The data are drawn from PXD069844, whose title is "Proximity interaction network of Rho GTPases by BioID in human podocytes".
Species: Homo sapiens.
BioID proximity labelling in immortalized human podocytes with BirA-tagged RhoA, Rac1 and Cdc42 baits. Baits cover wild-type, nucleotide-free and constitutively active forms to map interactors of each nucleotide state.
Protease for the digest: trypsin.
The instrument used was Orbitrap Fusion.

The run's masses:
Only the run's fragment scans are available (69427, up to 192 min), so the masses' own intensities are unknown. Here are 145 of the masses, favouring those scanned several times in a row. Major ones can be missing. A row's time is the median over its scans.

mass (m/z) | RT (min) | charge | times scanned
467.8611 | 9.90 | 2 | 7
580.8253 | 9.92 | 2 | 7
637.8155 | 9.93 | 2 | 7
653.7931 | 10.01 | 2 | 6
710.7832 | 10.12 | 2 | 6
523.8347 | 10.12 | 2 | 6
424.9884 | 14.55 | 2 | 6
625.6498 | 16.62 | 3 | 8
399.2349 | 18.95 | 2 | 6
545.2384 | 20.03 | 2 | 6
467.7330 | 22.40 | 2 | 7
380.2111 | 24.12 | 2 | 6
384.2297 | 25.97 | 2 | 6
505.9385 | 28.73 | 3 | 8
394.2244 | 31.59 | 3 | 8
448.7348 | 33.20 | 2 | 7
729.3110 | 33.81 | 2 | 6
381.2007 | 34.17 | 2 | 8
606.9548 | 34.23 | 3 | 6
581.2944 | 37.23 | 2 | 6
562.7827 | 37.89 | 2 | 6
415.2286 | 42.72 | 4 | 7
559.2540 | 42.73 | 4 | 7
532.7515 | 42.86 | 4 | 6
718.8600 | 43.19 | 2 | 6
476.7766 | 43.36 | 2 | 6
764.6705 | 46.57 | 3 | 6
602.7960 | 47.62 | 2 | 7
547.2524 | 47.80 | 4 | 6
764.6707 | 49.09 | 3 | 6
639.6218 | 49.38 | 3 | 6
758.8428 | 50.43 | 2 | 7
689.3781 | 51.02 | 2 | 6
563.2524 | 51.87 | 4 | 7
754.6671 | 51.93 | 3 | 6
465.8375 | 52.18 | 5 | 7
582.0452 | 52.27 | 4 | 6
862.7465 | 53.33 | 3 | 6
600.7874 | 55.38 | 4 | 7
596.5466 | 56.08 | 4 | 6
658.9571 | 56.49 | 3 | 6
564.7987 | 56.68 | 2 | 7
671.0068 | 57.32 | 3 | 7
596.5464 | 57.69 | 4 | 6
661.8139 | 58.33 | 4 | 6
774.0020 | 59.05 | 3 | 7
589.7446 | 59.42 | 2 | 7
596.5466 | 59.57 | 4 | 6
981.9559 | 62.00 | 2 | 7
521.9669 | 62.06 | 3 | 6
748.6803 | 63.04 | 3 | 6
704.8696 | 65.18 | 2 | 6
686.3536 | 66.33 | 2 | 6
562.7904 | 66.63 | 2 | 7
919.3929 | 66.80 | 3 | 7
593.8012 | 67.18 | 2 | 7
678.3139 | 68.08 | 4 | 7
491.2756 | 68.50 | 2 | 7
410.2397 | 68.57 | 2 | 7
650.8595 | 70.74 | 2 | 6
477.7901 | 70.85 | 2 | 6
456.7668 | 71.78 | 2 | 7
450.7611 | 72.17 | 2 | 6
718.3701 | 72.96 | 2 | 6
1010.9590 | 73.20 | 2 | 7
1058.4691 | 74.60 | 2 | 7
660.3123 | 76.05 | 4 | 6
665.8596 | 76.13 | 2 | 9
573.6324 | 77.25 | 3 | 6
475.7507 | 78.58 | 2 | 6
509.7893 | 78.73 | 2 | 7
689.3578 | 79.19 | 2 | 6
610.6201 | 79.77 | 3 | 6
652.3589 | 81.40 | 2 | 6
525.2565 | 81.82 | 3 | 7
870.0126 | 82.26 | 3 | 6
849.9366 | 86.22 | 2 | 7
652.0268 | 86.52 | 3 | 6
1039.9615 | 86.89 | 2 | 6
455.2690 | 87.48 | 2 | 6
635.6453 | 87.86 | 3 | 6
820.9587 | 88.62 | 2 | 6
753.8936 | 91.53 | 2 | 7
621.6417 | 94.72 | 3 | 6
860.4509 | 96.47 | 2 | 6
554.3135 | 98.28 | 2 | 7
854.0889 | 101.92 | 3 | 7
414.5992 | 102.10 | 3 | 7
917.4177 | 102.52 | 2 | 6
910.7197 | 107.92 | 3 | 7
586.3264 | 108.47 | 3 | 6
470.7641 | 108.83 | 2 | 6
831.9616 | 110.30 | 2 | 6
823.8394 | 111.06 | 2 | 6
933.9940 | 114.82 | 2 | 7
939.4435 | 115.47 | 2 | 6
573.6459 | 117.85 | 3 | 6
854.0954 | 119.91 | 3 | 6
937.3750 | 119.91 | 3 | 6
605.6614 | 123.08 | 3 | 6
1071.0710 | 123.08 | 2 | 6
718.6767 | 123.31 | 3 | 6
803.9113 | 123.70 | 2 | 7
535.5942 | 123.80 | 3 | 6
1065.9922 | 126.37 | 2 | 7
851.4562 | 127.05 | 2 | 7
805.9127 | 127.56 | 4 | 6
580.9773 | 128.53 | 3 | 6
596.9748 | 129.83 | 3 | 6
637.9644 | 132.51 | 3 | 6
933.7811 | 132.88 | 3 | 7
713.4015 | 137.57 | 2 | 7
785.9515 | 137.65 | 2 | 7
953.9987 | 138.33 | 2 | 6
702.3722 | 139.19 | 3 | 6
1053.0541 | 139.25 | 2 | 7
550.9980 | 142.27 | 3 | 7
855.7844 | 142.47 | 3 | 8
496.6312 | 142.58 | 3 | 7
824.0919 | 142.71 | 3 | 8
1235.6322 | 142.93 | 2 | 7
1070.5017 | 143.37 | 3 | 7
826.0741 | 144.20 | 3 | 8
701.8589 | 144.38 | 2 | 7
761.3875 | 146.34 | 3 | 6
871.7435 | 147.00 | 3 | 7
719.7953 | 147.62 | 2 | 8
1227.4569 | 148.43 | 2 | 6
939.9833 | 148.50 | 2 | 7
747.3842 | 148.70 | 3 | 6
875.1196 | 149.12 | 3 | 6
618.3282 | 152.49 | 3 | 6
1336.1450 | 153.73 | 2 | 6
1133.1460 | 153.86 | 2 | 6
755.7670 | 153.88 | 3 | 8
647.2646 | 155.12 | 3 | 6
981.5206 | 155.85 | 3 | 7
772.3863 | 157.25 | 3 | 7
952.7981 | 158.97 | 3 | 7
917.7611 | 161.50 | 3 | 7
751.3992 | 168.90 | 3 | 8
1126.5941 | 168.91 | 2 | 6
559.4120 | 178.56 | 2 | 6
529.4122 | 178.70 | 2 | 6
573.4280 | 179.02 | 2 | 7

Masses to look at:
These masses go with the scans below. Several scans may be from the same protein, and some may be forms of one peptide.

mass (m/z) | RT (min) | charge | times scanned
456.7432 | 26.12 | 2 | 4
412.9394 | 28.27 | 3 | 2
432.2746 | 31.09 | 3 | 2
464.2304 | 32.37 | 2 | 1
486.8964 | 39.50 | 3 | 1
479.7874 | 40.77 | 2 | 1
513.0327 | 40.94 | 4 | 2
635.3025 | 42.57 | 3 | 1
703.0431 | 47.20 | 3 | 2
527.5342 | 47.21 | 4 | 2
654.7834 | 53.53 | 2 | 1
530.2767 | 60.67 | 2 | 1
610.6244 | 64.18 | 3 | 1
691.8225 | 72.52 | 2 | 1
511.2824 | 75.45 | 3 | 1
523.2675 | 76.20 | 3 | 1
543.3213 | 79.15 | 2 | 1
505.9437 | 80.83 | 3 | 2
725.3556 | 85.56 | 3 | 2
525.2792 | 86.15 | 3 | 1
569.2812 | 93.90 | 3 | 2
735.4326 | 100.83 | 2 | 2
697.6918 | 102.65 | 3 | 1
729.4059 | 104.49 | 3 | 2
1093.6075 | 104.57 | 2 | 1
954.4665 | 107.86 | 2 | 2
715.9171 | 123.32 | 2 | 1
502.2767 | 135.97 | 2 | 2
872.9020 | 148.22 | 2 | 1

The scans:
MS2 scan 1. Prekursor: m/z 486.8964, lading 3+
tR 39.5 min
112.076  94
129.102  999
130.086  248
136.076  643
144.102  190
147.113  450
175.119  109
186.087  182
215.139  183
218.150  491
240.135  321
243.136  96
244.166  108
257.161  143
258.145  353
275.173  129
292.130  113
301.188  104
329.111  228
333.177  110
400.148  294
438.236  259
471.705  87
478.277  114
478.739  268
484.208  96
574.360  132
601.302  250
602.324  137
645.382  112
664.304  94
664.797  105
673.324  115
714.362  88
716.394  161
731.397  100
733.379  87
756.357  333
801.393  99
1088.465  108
Ions assigned: [(147.113, "y1"), (275.173, "y2"), (438.236, "y3"), (601.302, "y4"), (1088.465, "y8"), (243.136, "b2"), (129.102, "y1-H2O"), (130.086, "y1-NH3"), (257.161, "y2-H2O"), (258.145, "y2-NH3"), (471.705, "y7-NH3 2+"), (664.304, "y10-H2O 2+"), (664.797, "y10-NH3 2+"), (215.139, "a2"), (136.076, "immonium Y")]
Rank 1: LEKEDENYYQK
How sure: high, 99%
Other candidates: -

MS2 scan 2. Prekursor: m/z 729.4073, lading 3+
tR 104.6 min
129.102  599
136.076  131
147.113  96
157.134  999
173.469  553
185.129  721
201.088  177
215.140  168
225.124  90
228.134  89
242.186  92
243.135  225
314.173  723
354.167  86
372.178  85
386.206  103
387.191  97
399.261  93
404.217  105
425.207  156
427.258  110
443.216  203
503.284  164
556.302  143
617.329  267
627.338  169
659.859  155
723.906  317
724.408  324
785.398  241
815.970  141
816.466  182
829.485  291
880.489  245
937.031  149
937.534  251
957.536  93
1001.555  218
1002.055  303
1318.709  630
Ions assigned: [(147.113, "y1"), (404.217, "y3"), (503.284, "y4"), (617.329, "y5"), (829.485, "y7"), (957.536, "y8"), (1318.709, "y11"), (659.859, "y11 2+"), (723.906, "y12 2+"), (815.970, "y14 2+"), (880.489, "y15 2+"), (937.031, "y16 2+"), (1001.555, "y17 2+"), (185.129, "b2"), (314.173, "b3"), (427.258, "b4"), (556.302, "b5"), (627.338, "b6"), (129.102, "y1-H2O"), (386.206, "y3-H2O"), (387.191, "y3-NH3"), (157.134, "a2"), (399.261, "a4"), (201.088, "internal EA"), (215.140, "internal IE-CO"), (225.124, "internal IE-H2O"), (228.134, "internal QV"), (242.186, "internal IK"), (243.135, "internal IE"), (354.167, "internal ELE-H2O"), (372.178, "internal ELE"), (443.216, "internal ELEA"), (136.076, "immonium Y"), (724.408, "y12 2+ isotope"), (816.466, "y14 2+ isotope"), (937.534, "y16 2+ isotope"), (1002.055, "y17 2+ isotope")]
Rank 1: AIELEAIKPTYQVLNVQEK
How sure: high, 99%
Other candidates: -

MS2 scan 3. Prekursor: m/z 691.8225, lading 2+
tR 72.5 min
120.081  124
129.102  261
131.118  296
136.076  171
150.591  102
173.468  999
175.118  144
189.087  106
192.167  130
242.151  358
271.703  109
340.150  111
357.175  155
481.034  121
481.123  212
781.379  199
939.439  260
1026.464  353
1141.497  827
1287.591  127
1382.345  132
Ions assigned: [(175.118, "y1"), (781.379, "y6"), (939.439, "y8"), (1026.464, "y9"), (1141.497, "y10"), (242.151, "b2"), (357.175, "b3"), (340.150, "b3-NH3"), (120.081, "immonium F")]
Rank 1: LQDSGTFQC(+58.01)VAR
How sure: fairly high, 90%
Other candidates: -

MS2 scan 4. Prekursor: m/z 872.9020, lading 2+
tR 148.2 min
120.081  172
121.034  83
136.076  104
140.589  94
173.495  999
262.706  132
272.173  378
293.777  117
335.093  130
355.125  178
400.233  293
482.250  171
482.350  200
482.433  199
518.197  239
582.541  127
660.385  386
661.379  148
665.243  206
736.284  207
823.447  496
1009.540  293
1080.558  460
Ions assigned: [(272.173, "y2"), (400.233, "y3"), (660.385, "y5"), (823.447, "y6"), (1009.540, "y7"), (1080.558, "y8"), (665.243, "b6"), (736.284, "b7"), (355.125, "b4-H2O"), (518.197, "b5-H2O"), (120.081, "immonium F"), (136.076, "immonium Y")]
Rank 1: (-17.03)-QSSSYEAWYFLQPR
How sure: fairly high, 90%
Other candidates: -

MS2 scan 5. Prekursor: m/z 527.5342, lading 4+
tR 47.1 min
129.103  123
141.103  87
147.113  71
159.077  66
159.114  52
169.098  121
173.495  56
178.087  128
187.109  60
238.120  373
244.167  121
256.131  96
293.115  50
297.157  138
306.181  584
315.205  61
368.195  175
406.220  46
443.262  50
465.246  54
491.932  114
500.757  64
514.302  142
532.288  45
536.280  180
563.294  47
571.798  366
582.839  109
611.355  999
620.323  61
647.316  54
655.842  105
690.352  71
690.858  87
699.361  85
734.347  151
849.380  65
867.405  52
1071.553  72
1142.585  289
Ions assigned: [(147.113, "y1"), (244.167, "y2"), (315.205, "y3"), (443.262, "y4"), (514.302, "y5"), (611.355, "y6"), (306.181, "y6 2+"), (465.246, "b8 2+"), (500.757, "b9 2+"), (1071.553, "b10"), (536.280, "b10 2+"), (1142.585, "b11"), (571.798, "b11 2+"), (620.323, "b12 2+"), (655.842, "b13 2+"), (699.361, "b14 2+"), (129.103, "y1-H2O"), (297.157, "b3-H2O"), (690.352, "b14-H2O 2+"), (141.103, "internal AP-CO"), (159.077, "internal AS"), (159.114, "internal SV-CO"), (169.098, "internal AP"), (187.109, "internal SV"), (238.120, "internal PAS-H2O"), (256.131, "internal PAS"), (368.195, "internal PAQA"), (690.858, "b14-H2O 2+ isotope")]
Rank 1: AKDQTK(+58.01)AQAAAPASVPAQAPK
How sure: low, 55%
Other candidates: AK(+58.01)DQTKAQAAAPASVPAQAPK (very low, 10%)

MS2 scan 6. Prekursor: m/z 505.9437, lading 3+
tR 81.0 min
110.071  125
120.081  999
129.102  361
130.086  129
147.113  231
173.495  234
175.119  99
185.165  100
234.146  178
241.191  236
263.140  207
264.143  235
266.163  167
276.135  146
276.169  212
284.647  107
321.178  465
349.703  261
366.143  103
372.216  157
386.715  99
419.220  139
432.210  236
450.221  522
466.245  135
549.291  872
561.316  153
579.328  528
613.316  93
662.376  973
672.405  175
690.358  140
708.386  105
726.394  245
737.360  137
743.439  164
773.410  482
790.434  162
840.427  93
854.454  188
Ions assigned: [(147.113, "y1"), (234.146, "y2"), (321.178, "y3"), (450.221, "y4"), (549.291, "y5"), (662.376, "y6"), (790.434, "y7"), (561.316, "y10 2+"), (266.163, "b2"), (466.245, "b4"), (579.328, "b5"), (726.394, "b6"), (854.454, "b7"), (129.102, "y1-H2O"), (130.086, "y1-NH3"), (432.210, "y4-H2O"), (773.410, "y7-NH3"), (386.715, "y7-H2O 2+"), (708.386, "b6-H2O"), (419.220, "b7-NH3 2+"), (276.135, "internal FQ"), (110.071, "immonium H"), (120.081, "immonium F")]
Rank 1: KHEALFQLVESSK
How sure: high, 99%
Other candidates: -

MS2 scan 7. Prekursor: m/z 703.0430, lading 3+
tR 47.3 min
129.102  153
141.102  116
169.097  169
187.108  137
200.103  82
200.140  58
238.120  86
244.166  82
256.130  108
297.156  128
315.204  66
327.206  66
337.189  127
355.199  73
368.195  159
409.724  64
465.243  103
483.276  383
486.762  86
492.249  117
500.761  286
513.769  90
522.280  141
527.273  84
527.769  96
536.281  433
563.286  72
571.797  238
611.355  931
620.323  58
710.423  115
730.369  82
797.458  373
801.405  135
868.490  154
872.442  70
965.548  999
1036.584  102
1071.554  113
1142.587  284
Ions assigned: [(244.166, "y2"), (315.204, "y3"), (611.355, "y6"), (710.423, "y7"), (797.458, "y8"), (868.490, "y9"), (965.548, "y10"), (483.276, "y10 2+"), (1036.584, "y11"), (200.140, "b2"), (730.369, "b6"), (801.405, "b7"), (465.243, "b8 2+"), (500.761, "b9 2+"), (1071.554, "b10"), (536.281, "b10 2+"), (1142.587, "b11"), (571.797, "b11 2+"), (620.323, "b12 2+"), (129.102, "y1-H2O"), (297.156, "b3-H2O"), (492.249, "b9-NH3 2+"), (527.273, "b10-H2O 2+"), (527.769, "b10-NH3 2+"), (563.286, "b11-NH3 2+"), (141.102, "internal AP-CO"), (169.097, "internal AP"), (187.108, "internal SV"), (200.103, "internal AQ"), (238.120, "internal PAS-H2O"), (256.130, "internal PAS"), (355.199, "internal PASV"), (368.195, "internal PAQA")]
Rank 1: AKDQTK(+58.01)AQAAAPASVPAQAPK
How sure: medium, 70%
Other candidates: -

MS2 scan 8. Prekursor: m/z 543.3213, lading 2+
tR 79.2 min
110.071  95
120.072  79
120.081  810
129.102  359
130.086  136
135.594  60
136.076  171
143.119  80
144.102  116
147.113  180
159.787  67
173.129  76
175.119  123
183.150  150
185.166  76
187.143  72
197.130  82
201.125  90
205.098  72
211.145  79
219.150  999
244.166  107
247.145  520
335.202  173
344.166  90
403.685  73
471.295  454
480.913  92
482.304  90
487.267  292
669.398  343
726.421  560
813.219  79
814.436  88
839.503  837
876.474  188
Ions assigned: [(147.113, "y1"), (471.295, "y4"), (669.398, "y6"), (335.202, "y6 2+"), (726.421, "y7"), (839.503, "y8"), (247.145, "b2"), (129.102, "y1-H2O"), (130.086, "y1-NH3"), (219.150, "a2"), (197.130, "internal PV"), (120.081, "immonium F")]
Rank 1: FVLGPTPVQK
How sure: high, 99%
Other candidates: -

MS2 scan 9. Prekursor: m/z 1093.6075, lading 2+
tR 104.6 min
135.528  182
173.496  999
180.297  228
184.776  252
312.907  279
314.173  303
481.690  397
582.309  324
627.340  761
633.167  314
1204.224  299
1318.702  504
Same neutral mass as scan 2, at another charge and at about the same time. The peaks in common include scan 2's b3, b6 and y11.
Ions assigned: [(1318.702, "y11"), (314.173, "b3"), (627.340, "b6")]
Rank 1: AIELEAIKPTYQVLNVQEK
How sure: low, 60%
Other candidates: -

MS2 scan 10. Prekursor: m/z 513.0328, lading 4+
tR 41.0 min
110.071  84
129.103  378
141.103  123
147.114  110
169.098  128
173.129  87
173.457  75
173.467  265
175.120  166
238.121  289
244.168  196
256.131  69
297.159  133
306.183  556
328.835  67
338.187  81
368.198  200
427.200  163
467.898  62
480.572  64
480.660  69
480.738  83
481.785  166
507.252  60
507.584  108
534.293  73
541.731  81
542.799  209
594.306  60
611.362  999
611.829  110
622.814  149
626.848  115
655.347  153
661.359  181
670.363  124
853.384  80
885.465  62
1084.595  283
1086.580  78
Ions assigned: [(147.114, "y1"), (244.168, "y2"), (611.362, "y6"), (306.183, "y6 2+"), (1084.595, "b11"), (542.799, "b11 2+"), (626.848, "b13 2+"), (670.363, "b14 2+"), (129.103, "y1-H2O"), (297.159, "b3-H2O"), (655.347, "b6-NH3"), (534.293, "b11-NH3 2+"), (661.359, "b14-H2O 2+"), (141.103, "internal AP-CO"), (169.098, "internal AP"), (238.121, "internal PAS-H2O"), (256.131, "internal PAS"), (368.198, "internal PAQA")]
Rank 1: AKDQTKAQAAAPASVPAQAPK
How sure: fairly high, 90%
Other candidates: -

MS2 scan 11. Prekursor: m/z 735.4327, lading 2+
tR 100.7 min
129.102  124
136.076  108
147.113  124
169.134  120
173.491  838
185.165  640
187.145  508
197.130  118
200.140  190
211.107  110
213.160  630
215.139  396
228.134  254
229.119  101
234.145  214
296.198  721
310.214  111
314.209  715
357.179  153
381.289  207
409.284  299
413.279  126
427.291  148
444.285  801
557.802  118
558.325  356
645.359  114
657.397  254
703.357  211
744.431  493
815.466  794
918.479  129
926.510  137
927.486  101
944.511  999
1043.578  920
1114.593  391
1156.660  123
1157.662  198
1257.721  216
Ions assigned: [(147.113, "y1"), (234.145, "y2"), (444.285, "y4"), (558.325, "y5"), (657.397, "y6"), (744.431, "y7"), (815.466, "y8"), (944.511, "y9"), (1043.578, "y10"), (1156.660, "y11"), (1257.721, "y12"), (213.160, "b2"), (314.209, "b3"), (427.291, "b4"), (129.102, "y1-H2O"), (926.510, "y9-H2O"), (927.486, "y9-NH3"), (296.198, "b3-H2O"), (409.284, "b4-H2O"), (185.165, "a2"), (187.145, "internal LT-CO"), (197.130, "internal LT-H2O"), (211.107, "internal VE-H2O"), (215.139, "internal LT"), (229.119, "internal VE")]
Rank 1: VLTIVEASVNPISK
How sure: high, 99%
Other candidates: -

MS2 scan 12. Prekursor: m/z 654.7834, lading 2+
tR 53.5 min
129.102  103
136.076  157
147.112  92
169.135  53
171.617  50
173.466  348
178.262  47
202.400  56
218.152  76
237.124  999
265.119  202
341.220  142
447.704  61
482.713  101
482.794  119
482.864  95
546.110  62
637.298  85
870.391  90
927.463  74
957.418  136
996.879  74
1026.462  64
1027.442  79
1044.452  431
Ions assigned: [(147.112, "y1"), (218.152, "y2"), (870.391, "y8"), (957.418, "y9"), (1044.452, "y10"), (265.119, "b2"), (129.102, "y1-H2O"), (1027.442, "y10-NH3"), (237.124, "a2"), (136.076, "immonium Y")]
Rank 1: TYSSTS(+27.99)SFSDAK
How sure: very low, 10%
Other candidates: TYSSTSS(+27.99)FSDAK (very low, 10%); TYSSTSSFS(+27.99)DAK (very low, 10%)

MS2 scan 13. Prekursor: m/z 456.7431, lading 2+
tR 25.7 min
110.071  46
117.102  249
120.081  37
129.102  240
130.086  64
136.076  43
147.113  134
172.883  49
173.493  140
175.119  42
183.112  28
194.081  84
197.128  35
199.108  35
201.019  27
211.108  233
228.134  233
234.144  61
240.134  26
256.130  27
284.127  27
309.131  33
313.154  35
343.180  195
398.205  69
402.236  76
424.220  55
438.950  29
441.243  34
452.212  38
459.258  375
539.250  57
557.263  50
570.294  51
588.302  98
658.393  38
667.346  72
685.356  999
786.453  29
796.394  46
Ions assigned: [(147.113, "y1"), (234.144, "y2"), (402.236, "y4"), (459.258, "y5"), (588.302, "y6"), (685.356, "y7"), (343.180, "y7 2+"), (228.134, "b2"), (129.102, "y1-H2O"), (130.086, "y1-NH3"), (441.243, "y5-H2O"), (570.294, "y6-H2O"), (667.346, "y7-H2O"), (796.394, "y8-NH3"), (398.205, "y8-H2O 2+"), (211.108, "b2-NH3"), (256.130, "internal PAS"), (284.127, "internal PEG"), (313.154, "internal GPAS"), (452.212, "internal PEGPA"), (539.250, "internal PEGPAS")]
Rank 1: VQPEGPASK
How sure: high, 99%
Other candidates: -

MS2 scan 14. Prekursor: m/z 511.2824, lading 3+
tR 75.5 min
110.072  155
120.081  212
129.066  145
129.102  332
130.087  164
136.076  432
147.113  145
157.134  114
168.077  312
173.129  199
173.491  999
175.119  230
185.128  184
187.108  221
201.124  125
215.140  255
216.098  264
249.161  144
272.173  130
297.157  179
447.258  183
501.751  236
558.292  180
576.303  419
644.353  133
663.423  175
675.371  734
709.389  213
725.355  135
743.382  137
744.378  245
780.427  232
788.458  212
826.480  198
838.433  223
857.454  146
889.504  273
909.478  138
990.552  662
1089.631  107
Ions assigned: [(147.113, "y1"), (447.258, "y3"), (576.303, "y4"), (675.371, "y5"), (788.458, "y6"), (889.504, "y7"), (990.552, "y8"), (1089.631, "y9"), (129.066, "b2"), (129.102, "y1-H2O"), (130.087, "y1-NH3"), (558.292, "y4-H2O"), (644.353, "y11-NH3 2+")]
Rank 1: AGVNTVTTLVENK(+58.01)K
How sure: medium, 75%
Other candidates: -

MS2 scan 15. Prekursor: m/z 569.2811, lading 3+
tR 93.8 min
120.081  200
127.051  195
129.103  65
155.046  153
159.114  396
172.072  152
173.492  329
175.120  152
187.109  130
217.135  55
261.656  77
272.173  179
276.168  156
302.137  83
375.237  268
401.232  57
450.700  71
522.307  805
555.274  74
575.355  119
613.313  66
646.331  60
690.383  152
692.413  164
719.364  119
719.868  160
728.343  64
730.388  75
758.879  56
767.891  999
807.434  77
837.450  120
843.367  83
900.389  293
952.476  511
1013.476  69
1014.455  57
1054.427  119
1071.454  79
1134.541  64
Ions assigned: [(175.120, "y1"), (276.168, "y2"), (375.237, "y3"), (522.307, "y4"), (261.656, "y4 2+"), (692.413, "y6"), (807.434, "y7"), (1134.541, "y10"), (719.364, "y12 2+"), (767.891, "y13 2+"), (172.072, "b2"), (1071.454, "b10"), (758.879, "y13-H2O 2+"), (155.046, "b2-NH3"), (555.274, "b5-NH3"), (1054.427, "b10-NH3"), (401.232, "internal PFR"), (613.313, "internal PFRPD"), (728.343, "internal PFRPDD"), (120.081, "immonium F"), (719.868, "y12 2+ isotope")]
Rank 1: GNPFRPDDDGIFVTR
How sure: high, 99%
Other candidates: -
Likely interfering peptide: SVDFDSLTVR (2+), giving b2 187.109, b3 302.137, y5 575.355, y6 690.383, y7 837.450, y8 952.476

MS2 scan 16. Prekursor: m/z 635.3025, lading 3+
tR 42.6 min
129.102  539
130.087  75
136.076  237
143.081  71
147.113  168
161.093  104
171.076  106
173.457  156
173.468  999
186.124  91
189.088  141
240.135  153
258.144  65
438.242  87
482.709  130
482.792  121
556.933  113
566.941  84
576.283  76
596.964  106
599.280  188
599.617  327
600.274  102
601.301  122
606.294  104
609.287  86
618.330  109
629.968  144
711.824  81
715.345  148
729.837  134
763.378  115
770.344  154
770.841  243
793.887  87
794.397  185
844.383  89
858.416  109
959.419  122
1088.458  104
Against scan 1, this peptide measures about 445.22 Da heavier. The peaks in common include that scan's y1, y3, y4 and y8.
Ions assigned: [(147.113, "y1"), (438.242, "y3"), (601.301, "y4"), (715.345, "y5"), (844.383, "y6"), (959.419, "y7"), (1088.458, "y8"), (729.837, "y11 2+"), (793.887, "y12 2+"), (858.416, "y13 2+"), (606.294, "y14 3+"), (189.088, "b2"), (129.102, "y1-H2O"), (130.087, "y1-NH3"), (258.144, "y2-NH3"), (600.274, "y9-NH3 2+"), (171.076, "b2-H2O"), (161.093, "a2"), (136.076, "immonium Y")]
Rank 1: STEKLEKEDENYYQK
How sure: high, 99%
Other candidates: -

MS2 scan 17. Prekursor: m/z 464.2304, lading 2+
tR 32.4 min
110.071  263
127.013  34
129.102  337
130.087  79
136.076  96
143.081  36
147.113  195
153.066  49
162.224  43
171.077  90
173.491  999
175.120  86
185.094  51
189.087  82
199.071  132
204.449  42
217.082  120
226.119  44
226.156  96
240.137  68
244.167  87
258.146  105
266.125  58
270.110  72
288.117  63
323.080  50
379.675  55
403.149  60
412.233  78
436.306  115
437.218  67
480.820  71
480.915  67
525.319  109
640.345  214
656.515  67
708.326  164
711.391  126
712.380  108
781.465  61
Ions assigned: [(147.113, "y1"), (412.233, "y3"), (525.319, "y4"), (640.345, "y5"), (711.391, "y6"), (217.082, "b2"), (288.117, "b3"), (403.149, "b4"), (129.102, "y1-H2O"), (130.087, "y1-NH3"), (258.146, "y2-NH3"), (199.071, "b2-H2O"), (270.110, "b3-H2O"), (189.087, "a2"), (437.218, "internal ADLH"), (110.071, "immonium H")]
Rank 1: (+27.99)-STADLHQK
How sure: medium, 65%
Other candidates: S(+27.99)TADLHQK (very low, 15%); ST(+27.99)ADLHQK (very low, 5%)

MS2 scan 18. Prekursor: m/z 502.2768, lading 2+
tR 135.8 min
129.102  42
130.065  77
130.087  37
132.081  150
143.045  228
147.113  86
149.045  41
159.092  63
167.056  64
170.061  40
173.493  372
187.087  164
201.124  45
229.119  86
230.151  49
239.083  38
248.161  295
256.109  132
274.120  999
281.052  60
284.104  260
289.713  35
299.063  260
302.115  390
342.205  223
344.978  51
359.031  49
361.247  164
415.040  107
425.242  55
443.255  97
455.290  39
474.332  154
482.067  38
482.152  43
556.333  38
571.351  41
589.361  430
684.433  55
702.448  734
Ions assigned: [(147.113, "y1"), (248.161, "y2"), (361.247, "y3"), (474.332, "y4"), (589.361, "y5"), (702.448, "y6"), (302.115, "b2"), (129.102, "y1-H2O"), (130.087, "y1-NH3"), (230.151, "y2-H2O"), (571.351, "y5-H2O"), (684.433, "y6-H2O"), (284.104, "b2-H2O"), (274.120, "a2"), (201.124, "internal ID-CO"), (229.119, "internal ID"), (342.205, "internal IDI"), (443.255, "internal DILT"), (455.290, "internal IDIL"), (159.092, "immonium W")]
Rank 1: DWIDILTK
How sure: high, 99%
Other candidates: -

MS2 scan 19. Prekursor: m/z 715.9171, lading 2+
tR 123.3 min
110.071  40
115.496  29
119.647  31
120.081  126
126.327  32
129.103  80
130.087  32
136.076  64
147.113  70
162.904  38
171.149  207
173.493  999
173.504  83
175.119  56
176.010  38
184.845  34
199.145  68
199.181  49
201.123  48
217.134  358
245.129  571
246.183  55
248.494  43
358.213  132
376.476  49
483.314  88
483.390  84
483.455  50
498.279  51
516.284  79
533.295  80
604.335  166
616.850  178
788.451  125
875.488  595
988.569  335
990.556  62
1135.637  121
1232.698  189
Ions assigned: [(147.113, "y1"), (246.183, "y2"), (533.295, "y5"), (604.335, "y6"), (788.451, "y8"), (875.488, "y9"), (988.569, "y10"), (1135.637, "y11"), (1232.698, "y12"), (616.850, "y12 2+"), (199.145, "b2"), (129.103, "y1-H2O"), (130.087, "y1-NH3"), (171.149, "a2"), (201.123, "internal IS"), (217.134, "internal PF-CO"), (245.129, "internal PF"), (358.213, "internal PFI"), (516.284, "internal PFISA"), (120.081, "immonium F")]
Rank 1: VVPFISAIASAEVK
How sure: high, 99%
Other candidates: -

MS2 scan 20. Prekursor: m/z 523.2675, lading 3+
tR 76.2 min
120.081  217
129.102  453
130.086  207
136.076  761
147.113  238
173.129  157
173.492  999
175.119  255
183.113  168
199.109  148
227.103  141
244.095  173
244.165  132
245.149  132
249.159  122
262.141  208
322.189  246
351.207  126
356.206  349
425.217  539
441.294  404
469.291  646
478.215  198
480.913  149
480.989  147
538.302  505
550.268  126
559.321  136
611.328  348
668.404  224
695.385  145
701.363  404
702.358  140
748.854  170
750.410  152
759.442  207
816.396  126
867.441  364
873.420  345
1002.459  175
Ions assigned: [(175.119, "y1"), (425.217, "y3"), (538.302, "y4"), (701.363, "y5"), (816.396, "y6"), (873.420, "y7"), (1002.459, "y8"), (550.268, "y9 2+"), (356.206, "b3"), (469.291, "b4"), (695.385, "b6"), (867.441, "b8"), (441.294, "a4"), (199.109, "internal PE-CO"), (227.103, "internal PE"), (136.076, "immonium Y")]
Rank 1: RAQIPEGDYLSYR
How sure: high, 99%
Other candidates: -

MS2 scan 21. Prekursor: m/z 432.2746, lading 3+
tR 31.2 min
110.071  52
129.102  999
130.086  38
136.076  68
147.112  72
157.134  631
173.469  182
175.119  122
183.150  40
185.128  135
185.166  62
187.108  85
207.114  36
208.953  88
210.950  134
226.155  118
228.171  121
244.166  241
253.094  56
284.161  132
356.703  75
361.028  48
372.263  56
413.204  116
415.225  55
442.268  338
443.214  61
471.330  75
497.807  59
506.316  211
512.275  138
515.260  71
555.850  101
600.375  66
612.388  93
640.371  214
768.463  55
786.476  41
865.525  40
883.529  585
Ions assigned: [(147.112, "y1"), (244.166, "y2"), (372.263, "y3"), (471.330, "y4"), (600.375, "y5"), (786.476, "y6"), (883.529, "y7"), (442.268, "y7 2+"), (506.316, "y8 2+"), (555.850, "y9 2+"), (612.388, "y10 2+"), (185.128, "b2"), (129.102, "y1-H2O"), (130.086, "y1-NH3"), (226.155, "y2-H2O"), (768.463, "y6-H2O"), (865.525, "y7-H2O"), (497.807, "y8-NH3 2+"), (157.134, "a2"), (228.171, "internal VK"), (284.161, "internal PK(+58.01)"), (413.204, "internal PK(+58.01)E"), (512.275, "internal PK(+58.01)EV"), (640.371, "internal PK(+58.01)EVK")]
Rank 1: ALVKPK(+58.01)EVKPK
How sure: medium, 75%
Other candidates: -

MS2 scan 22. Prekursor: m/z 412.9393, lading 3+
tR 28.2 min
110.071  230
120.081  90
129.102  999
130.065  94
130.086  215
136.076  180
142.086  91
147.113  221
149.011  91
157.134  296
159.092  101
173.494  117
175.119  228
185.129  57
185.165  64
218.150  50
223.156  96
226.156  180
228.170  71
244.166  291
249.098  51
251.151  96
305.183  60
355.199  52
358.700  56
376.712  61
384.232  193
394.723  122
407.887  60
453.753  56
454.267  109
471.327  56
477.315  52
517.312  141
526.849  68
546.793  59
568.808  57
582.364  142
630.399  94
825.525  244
Ions assigned: [(147.113, "y1"), (244.166, "y2"), (471.327, "y4"), (825.525, "y7"), (477.315, "y8 2+"), (526.849, "y9 2+"), (185.129, "b2"), (129.102, "y1-H2O"), (130.086, "y1-NH3"), (226.156, "y2-H2O"), (582.364, "y5-H2O"), (157.134, "a2"), (355.199, "internal PKE"), (454.267, "internal PKEV")]
Rank 1: ALVKPKEVKPK
How sure: high, 99%
Other candidates: -

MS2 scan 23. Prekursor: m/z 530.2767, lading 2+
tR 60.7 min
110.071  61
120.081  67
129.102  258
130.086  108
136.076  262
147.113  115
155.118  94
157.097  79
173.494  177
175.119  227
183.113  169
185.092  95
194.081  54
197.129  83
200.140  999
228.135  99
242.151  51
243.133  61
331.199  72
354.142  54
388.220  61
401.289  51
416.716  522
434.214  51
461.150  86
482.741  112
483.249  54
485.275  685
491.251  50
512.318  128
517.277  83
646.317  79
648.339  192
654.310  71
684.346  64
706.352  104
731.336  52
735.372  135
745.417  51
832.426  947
Ions assigned: [(147.113, "y1"), (331.199, "y3"), (388.220, "y4"), (485.275, "y5"), (648.339, "y6"), (735.372, "y7"), (832.426, "y8"), (416.716, "y8 2+"), (228.135, "b2"), (129.102, "y1-H2O"), (130.086, "y1-NH3"), (200.140, "a2"), (157.097, "internal PS-CO"), (185.092, "internal PS"), (136.076, "immonium Y")]
Rank 1: NLPSYPGPSK
How sure: high, 99%
Other candidates: -

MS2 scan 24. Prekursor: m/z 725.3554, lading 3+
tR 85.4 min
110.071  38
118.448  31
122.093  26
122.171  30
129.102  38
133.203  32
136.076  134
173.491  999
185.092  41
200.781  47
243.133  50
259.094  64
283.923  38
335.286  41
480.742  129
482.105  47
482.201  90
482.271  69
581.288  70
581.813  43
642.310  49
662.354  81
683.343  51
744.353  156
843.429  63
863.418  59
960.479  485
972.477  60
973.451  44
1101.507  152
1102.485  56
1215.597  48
Ions assigned: [(662.354, "y7"), (863.418, "y9"), (960.479, "y10"), (480.742, "y10 2+"), (581.288, "b6"), (744.353, "b7"), (843.429, "b8"), (972.477, "b9"), (1101.507, "b10"), (129.102, "y1-H2O"), (185.092, "internal PS"), (259.094, "internal EE"), (110.071, "immonium H"), (136.076, "immonium Y")]
Rank 1: GHFPAAYVEELPSNAGNTATK
How sure: fairly high, 90%
Other candidates: -

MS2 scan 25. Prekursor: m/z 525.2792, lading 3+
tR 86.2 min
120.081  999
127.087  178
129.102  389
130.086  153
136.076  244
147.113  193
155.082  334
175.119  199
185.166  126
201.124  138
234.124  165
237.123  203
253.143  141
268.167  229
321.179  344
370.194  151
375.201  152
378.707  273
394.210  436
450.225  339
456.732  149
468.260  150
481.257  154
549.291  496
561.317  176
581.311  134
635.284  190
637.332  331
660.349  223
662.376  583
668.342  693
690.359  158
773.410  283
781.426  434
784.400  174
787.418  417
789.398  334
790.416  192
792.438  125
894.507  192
Compared with scan 6, this peptide measures about 58.01 Da heavier. Shared peaks include scan 6's y1, y3, y4, y5, y6 and y10 2+. Shifted by that mass: scan 6's b5 to 637.332, b6 to 784.400.
Ions assigned: [(147.113, "y1"), (321.179, "y3"), (450.225, "y4"), (549.291, "y5"), (662.376, "y6"), (561.317, "y10 2+"), (637.332, "b5"), (784.400, "b6"), (456.732, "b7 2+"), (129.102, "y1-H2O"), (130.086, "y1-NH3"), (773.410, "y7-NH3"), (787.418, "precursor 2+"), (120.081, "immonium F")]
Rank 1: K(+58.01)HEALFQLVESSK
How sure: low, 60%
Other candidates: -

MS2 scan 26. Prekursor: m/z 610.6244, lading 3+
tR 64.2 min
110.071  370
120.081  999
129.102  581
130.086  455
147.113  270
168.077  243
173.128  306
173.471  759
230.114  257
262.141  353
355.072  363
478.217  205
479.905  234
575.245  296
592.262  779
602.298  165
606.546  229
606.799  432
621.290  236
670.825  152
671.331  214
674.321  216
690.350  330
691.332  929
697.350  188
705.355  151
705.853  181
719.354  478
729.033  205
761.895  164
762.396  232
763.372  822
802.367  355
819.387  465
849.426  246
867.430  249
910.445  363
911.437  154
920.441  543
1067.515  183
Ions assigned: [(147.113, "y1"), (262.141, "y2"), (478.217, "y4"), (592.262, "y5"), (691.332, "y6"), (819.387, "y7"), (920.441, "y8"), (1067.515, "y9"), (763.372, "b7"), (910.445, "b8"), (129.102, "y1-H2O"), (130.086, "y1-NH3"), (802.367, "y7-NH3"), (575.245, "b5-H2O"), (674.321, "b6-H2O"), (230.114, "internal TQ"), (120.081, "immonium F")]
Rank 1: KTC(+58.01)TTVAFTQVNSEDK
How sure: high, 99%
Other candidates: -

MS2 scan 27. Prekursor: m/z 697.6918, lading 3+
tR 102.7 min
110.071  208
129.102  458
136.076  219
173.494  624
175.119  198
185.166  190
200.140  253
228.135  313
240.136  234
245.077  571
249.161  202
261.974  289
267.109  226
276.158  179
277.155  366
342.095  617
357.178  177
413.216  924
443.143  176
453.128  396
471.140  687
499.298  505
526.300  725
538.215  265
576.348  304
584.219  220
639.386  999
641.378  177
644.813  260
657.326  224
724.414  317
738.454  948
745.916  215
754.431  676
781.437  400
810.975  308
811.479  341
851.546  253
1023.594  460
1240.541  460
Ions assigned: [(276.158, "y2"), (413.216, "y3"), (526.300, "y4"), (639.386, "y5"), (738.454, "y6"), (851.546, "y7"), (1023.594, "y9"), (576.348, "y10 2+"), (754.431, "y13 2+"), (810.975, "y14 2+"), (342.095, "b3"), (471.140, "b4"), (584.219, "b5"), (1240.541, "b11"), (129.102, "y1-H2O"), (745.916, "y13-NH3 2+"), (453.128, "b4-H2O"), (443.143, "a4"), (200.140, "internal LN-CO"), (228.135, "internal LN"), (245.077, "internal DE"), (267.109, "internal HE"), (357.178, "internal ELN"), (110.071, "immonium H"), (811.479, "y14 2+ isotope")]
Rank 1: (-17.03)-QDDELNLEKGDIVIIHEK
How sure: high, 99%
Other candidates: -

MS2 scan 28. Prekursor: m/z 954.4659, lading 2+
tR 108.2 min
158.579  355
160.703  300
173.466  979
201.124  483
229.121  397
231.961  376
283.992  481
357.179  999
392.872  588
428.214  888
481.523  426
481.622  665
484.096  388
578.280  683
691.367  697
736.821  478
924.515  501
Ions assigned: [(578.280, "y5"), (691.367, "y6"), (229.121, "b2"), (357.179, "b3"), (428.214, "b4"), (201.124, "a2")]
Rank 1: DIQAVM(+15.99)EETAILSTENK
How sure: fairly high, 90%
Other candidates: -

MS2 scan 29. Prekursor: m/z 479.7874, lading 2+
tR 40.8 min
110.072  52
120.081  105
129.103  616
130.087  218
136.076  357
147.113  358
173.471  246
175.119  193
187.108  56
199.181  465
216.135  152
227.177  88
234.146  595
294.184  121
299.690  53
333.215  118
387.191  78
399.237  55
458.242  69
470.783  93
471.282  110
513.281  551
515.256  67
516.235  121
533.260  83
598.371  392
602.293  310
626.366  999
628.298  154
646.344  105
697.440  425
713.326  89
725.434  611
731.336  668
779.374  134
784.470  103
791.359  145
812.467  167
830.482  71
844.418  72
Ions assigned: [(147.113, "y1"), (234.146, "y2"), (333.215, "y3"), (399.237, "b3"), (513.281, "b4"), (626.366, "b5"), (725.434, "b6"), (812.467, "b7"), (129.103, "y1-H2O"), (130.087, "y1-NH3"), (216.135, "y2-H2O"), (598.371, "a5"), (697.440, "a6"), (784.470, "a7"), (470.783, "precursor-H2O 2+"), (471.282, "precursor-NH3 2+"), (187.108, "internal VS")]
Rank 1: RLENIVSK
How sure: high, 99%
Other candidates: -

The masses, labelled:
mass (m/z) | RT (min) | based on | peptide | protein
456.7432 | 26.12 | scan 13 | VQPEGPASK | ERBIN
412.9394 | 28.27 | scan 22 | ALVKPKEVKPK | RPL29
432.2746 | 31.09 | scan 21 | ALVKPK(+58.01)EVKPK (uncertain) | RPL29, if the peptide is right
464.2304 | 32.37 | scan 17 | (+27.99)-STADLHQK (site uncertain) | NOSTRIN
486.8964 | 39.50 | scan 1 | LEKEDENYYQK | NOSTRIN
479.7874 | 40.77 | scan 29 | RLENIVSK | NOSTRIN
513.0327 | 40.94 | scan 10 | AKDQTKAQAAAPASVPAQAPK | RPL29
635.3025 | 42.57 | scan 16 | STEKLEKEDENYYQK | NOSTRIN
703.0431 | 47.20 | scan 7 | AKDQTK(+58.01)AQAAAPASVPAQAPK (uncertain) | RPL29, if the peptide is right
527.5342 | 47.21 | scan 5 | AKDQTK(+58.01)AQAAAPASVPAQAPK (uncertain) | RPL29, if the peptide is right
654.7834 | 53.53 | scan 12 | TYSSTS(+27.99)SFSDAK (only a guess) | NOSTRIN, if the peptide is right
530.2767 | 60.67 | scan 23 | NLPSYPGPSK | RASA3
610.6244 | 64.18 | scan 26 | KTC(+58.01)TTVAFTQVNSEDK | RPL7A
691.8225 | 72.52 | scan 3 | LQDSGTFQC(+58.01)VAR | PTK7
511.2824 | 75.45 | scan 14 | AGVNTVTTLVENK(+58.01)K (uncertain) | RPL7A, if the peptide is right
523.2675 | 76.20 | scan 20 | RAQIPEGDYLSYR | ERBIN
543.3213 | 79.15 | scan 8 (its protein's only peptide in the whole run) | FVLGPTPVQK | FRS2 (rests on one peptide)
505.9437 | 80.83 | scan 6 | KHEALFQLVESSK | NOSTRIN
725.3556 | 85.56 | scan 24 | GHFPAAYVEELPSNAGNTATK | NOSTRIN
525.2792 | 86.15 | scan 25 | K(+58.01)HEALFQLVESSK (uncertain) | NOSTRIN, if the peptide is right
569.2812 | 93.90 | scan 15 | GNPFRPDDDGIFVTR | ERBIN
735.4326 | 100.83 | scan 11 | VLTIVEASVNPISK | ERBIN
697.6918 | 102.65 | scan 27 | (-17.03)-QDDELNLEKGDIVIIHEK | NOSTRIN
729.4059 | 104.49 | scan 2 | AIELEAIKPTYQVLNVQEK | NOSTRIN
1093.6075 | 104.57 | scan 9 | AIELEAIKPTYQVLNVQEK (uncertain) | NOSTRIN, if the peptide is right
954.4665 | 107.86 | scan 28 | DIQAVM(+15.99)EETAILSTENK | NOSTRIN
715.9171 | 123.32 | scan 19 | VVPFISAIASAEVK | RASA3
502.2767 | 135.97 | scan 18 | DWIDILTK | RASA3
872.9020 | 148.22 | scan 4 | (-17.03)-QSSSYEAWYFLQPR | RASA3

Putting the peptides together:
- Scans 1, 2, 6, 16, 17, 24, 27, 28 and 29: 9 peptides of Nostrin (NOSTRIN, Q8IVI9). These scans cover residues 81-88, 92-110, 146-158, 176-190, 260-276, 410-417, 453-470 and 485-505 of its 506 residues. Scans 9, 12 and 25 may belong here too.
- Scans 4, 18, 19 and 23: 4 peptides of Ras GTPase-activating protein 3 (RASA3, Q14644). These scans cover residues 23-32, 255-268, 348-361 and 667-674 of its 834 residues.
- Scans 10 and 22: 2 peptides of Large ribosomal subunit protein eL29 (RPL29, P47914). These scans cover residues 74-84 and 129-149 of its 159 residues. Scans 5, 7 and 21 may belong here too.
- Scans 11, 13, 15 and 20: 4 peptides of Erbin (ERBIN, Q96RT1). These scans cover residues 116-129, 1096-1108 and 1344-1367 of its 1412 residues.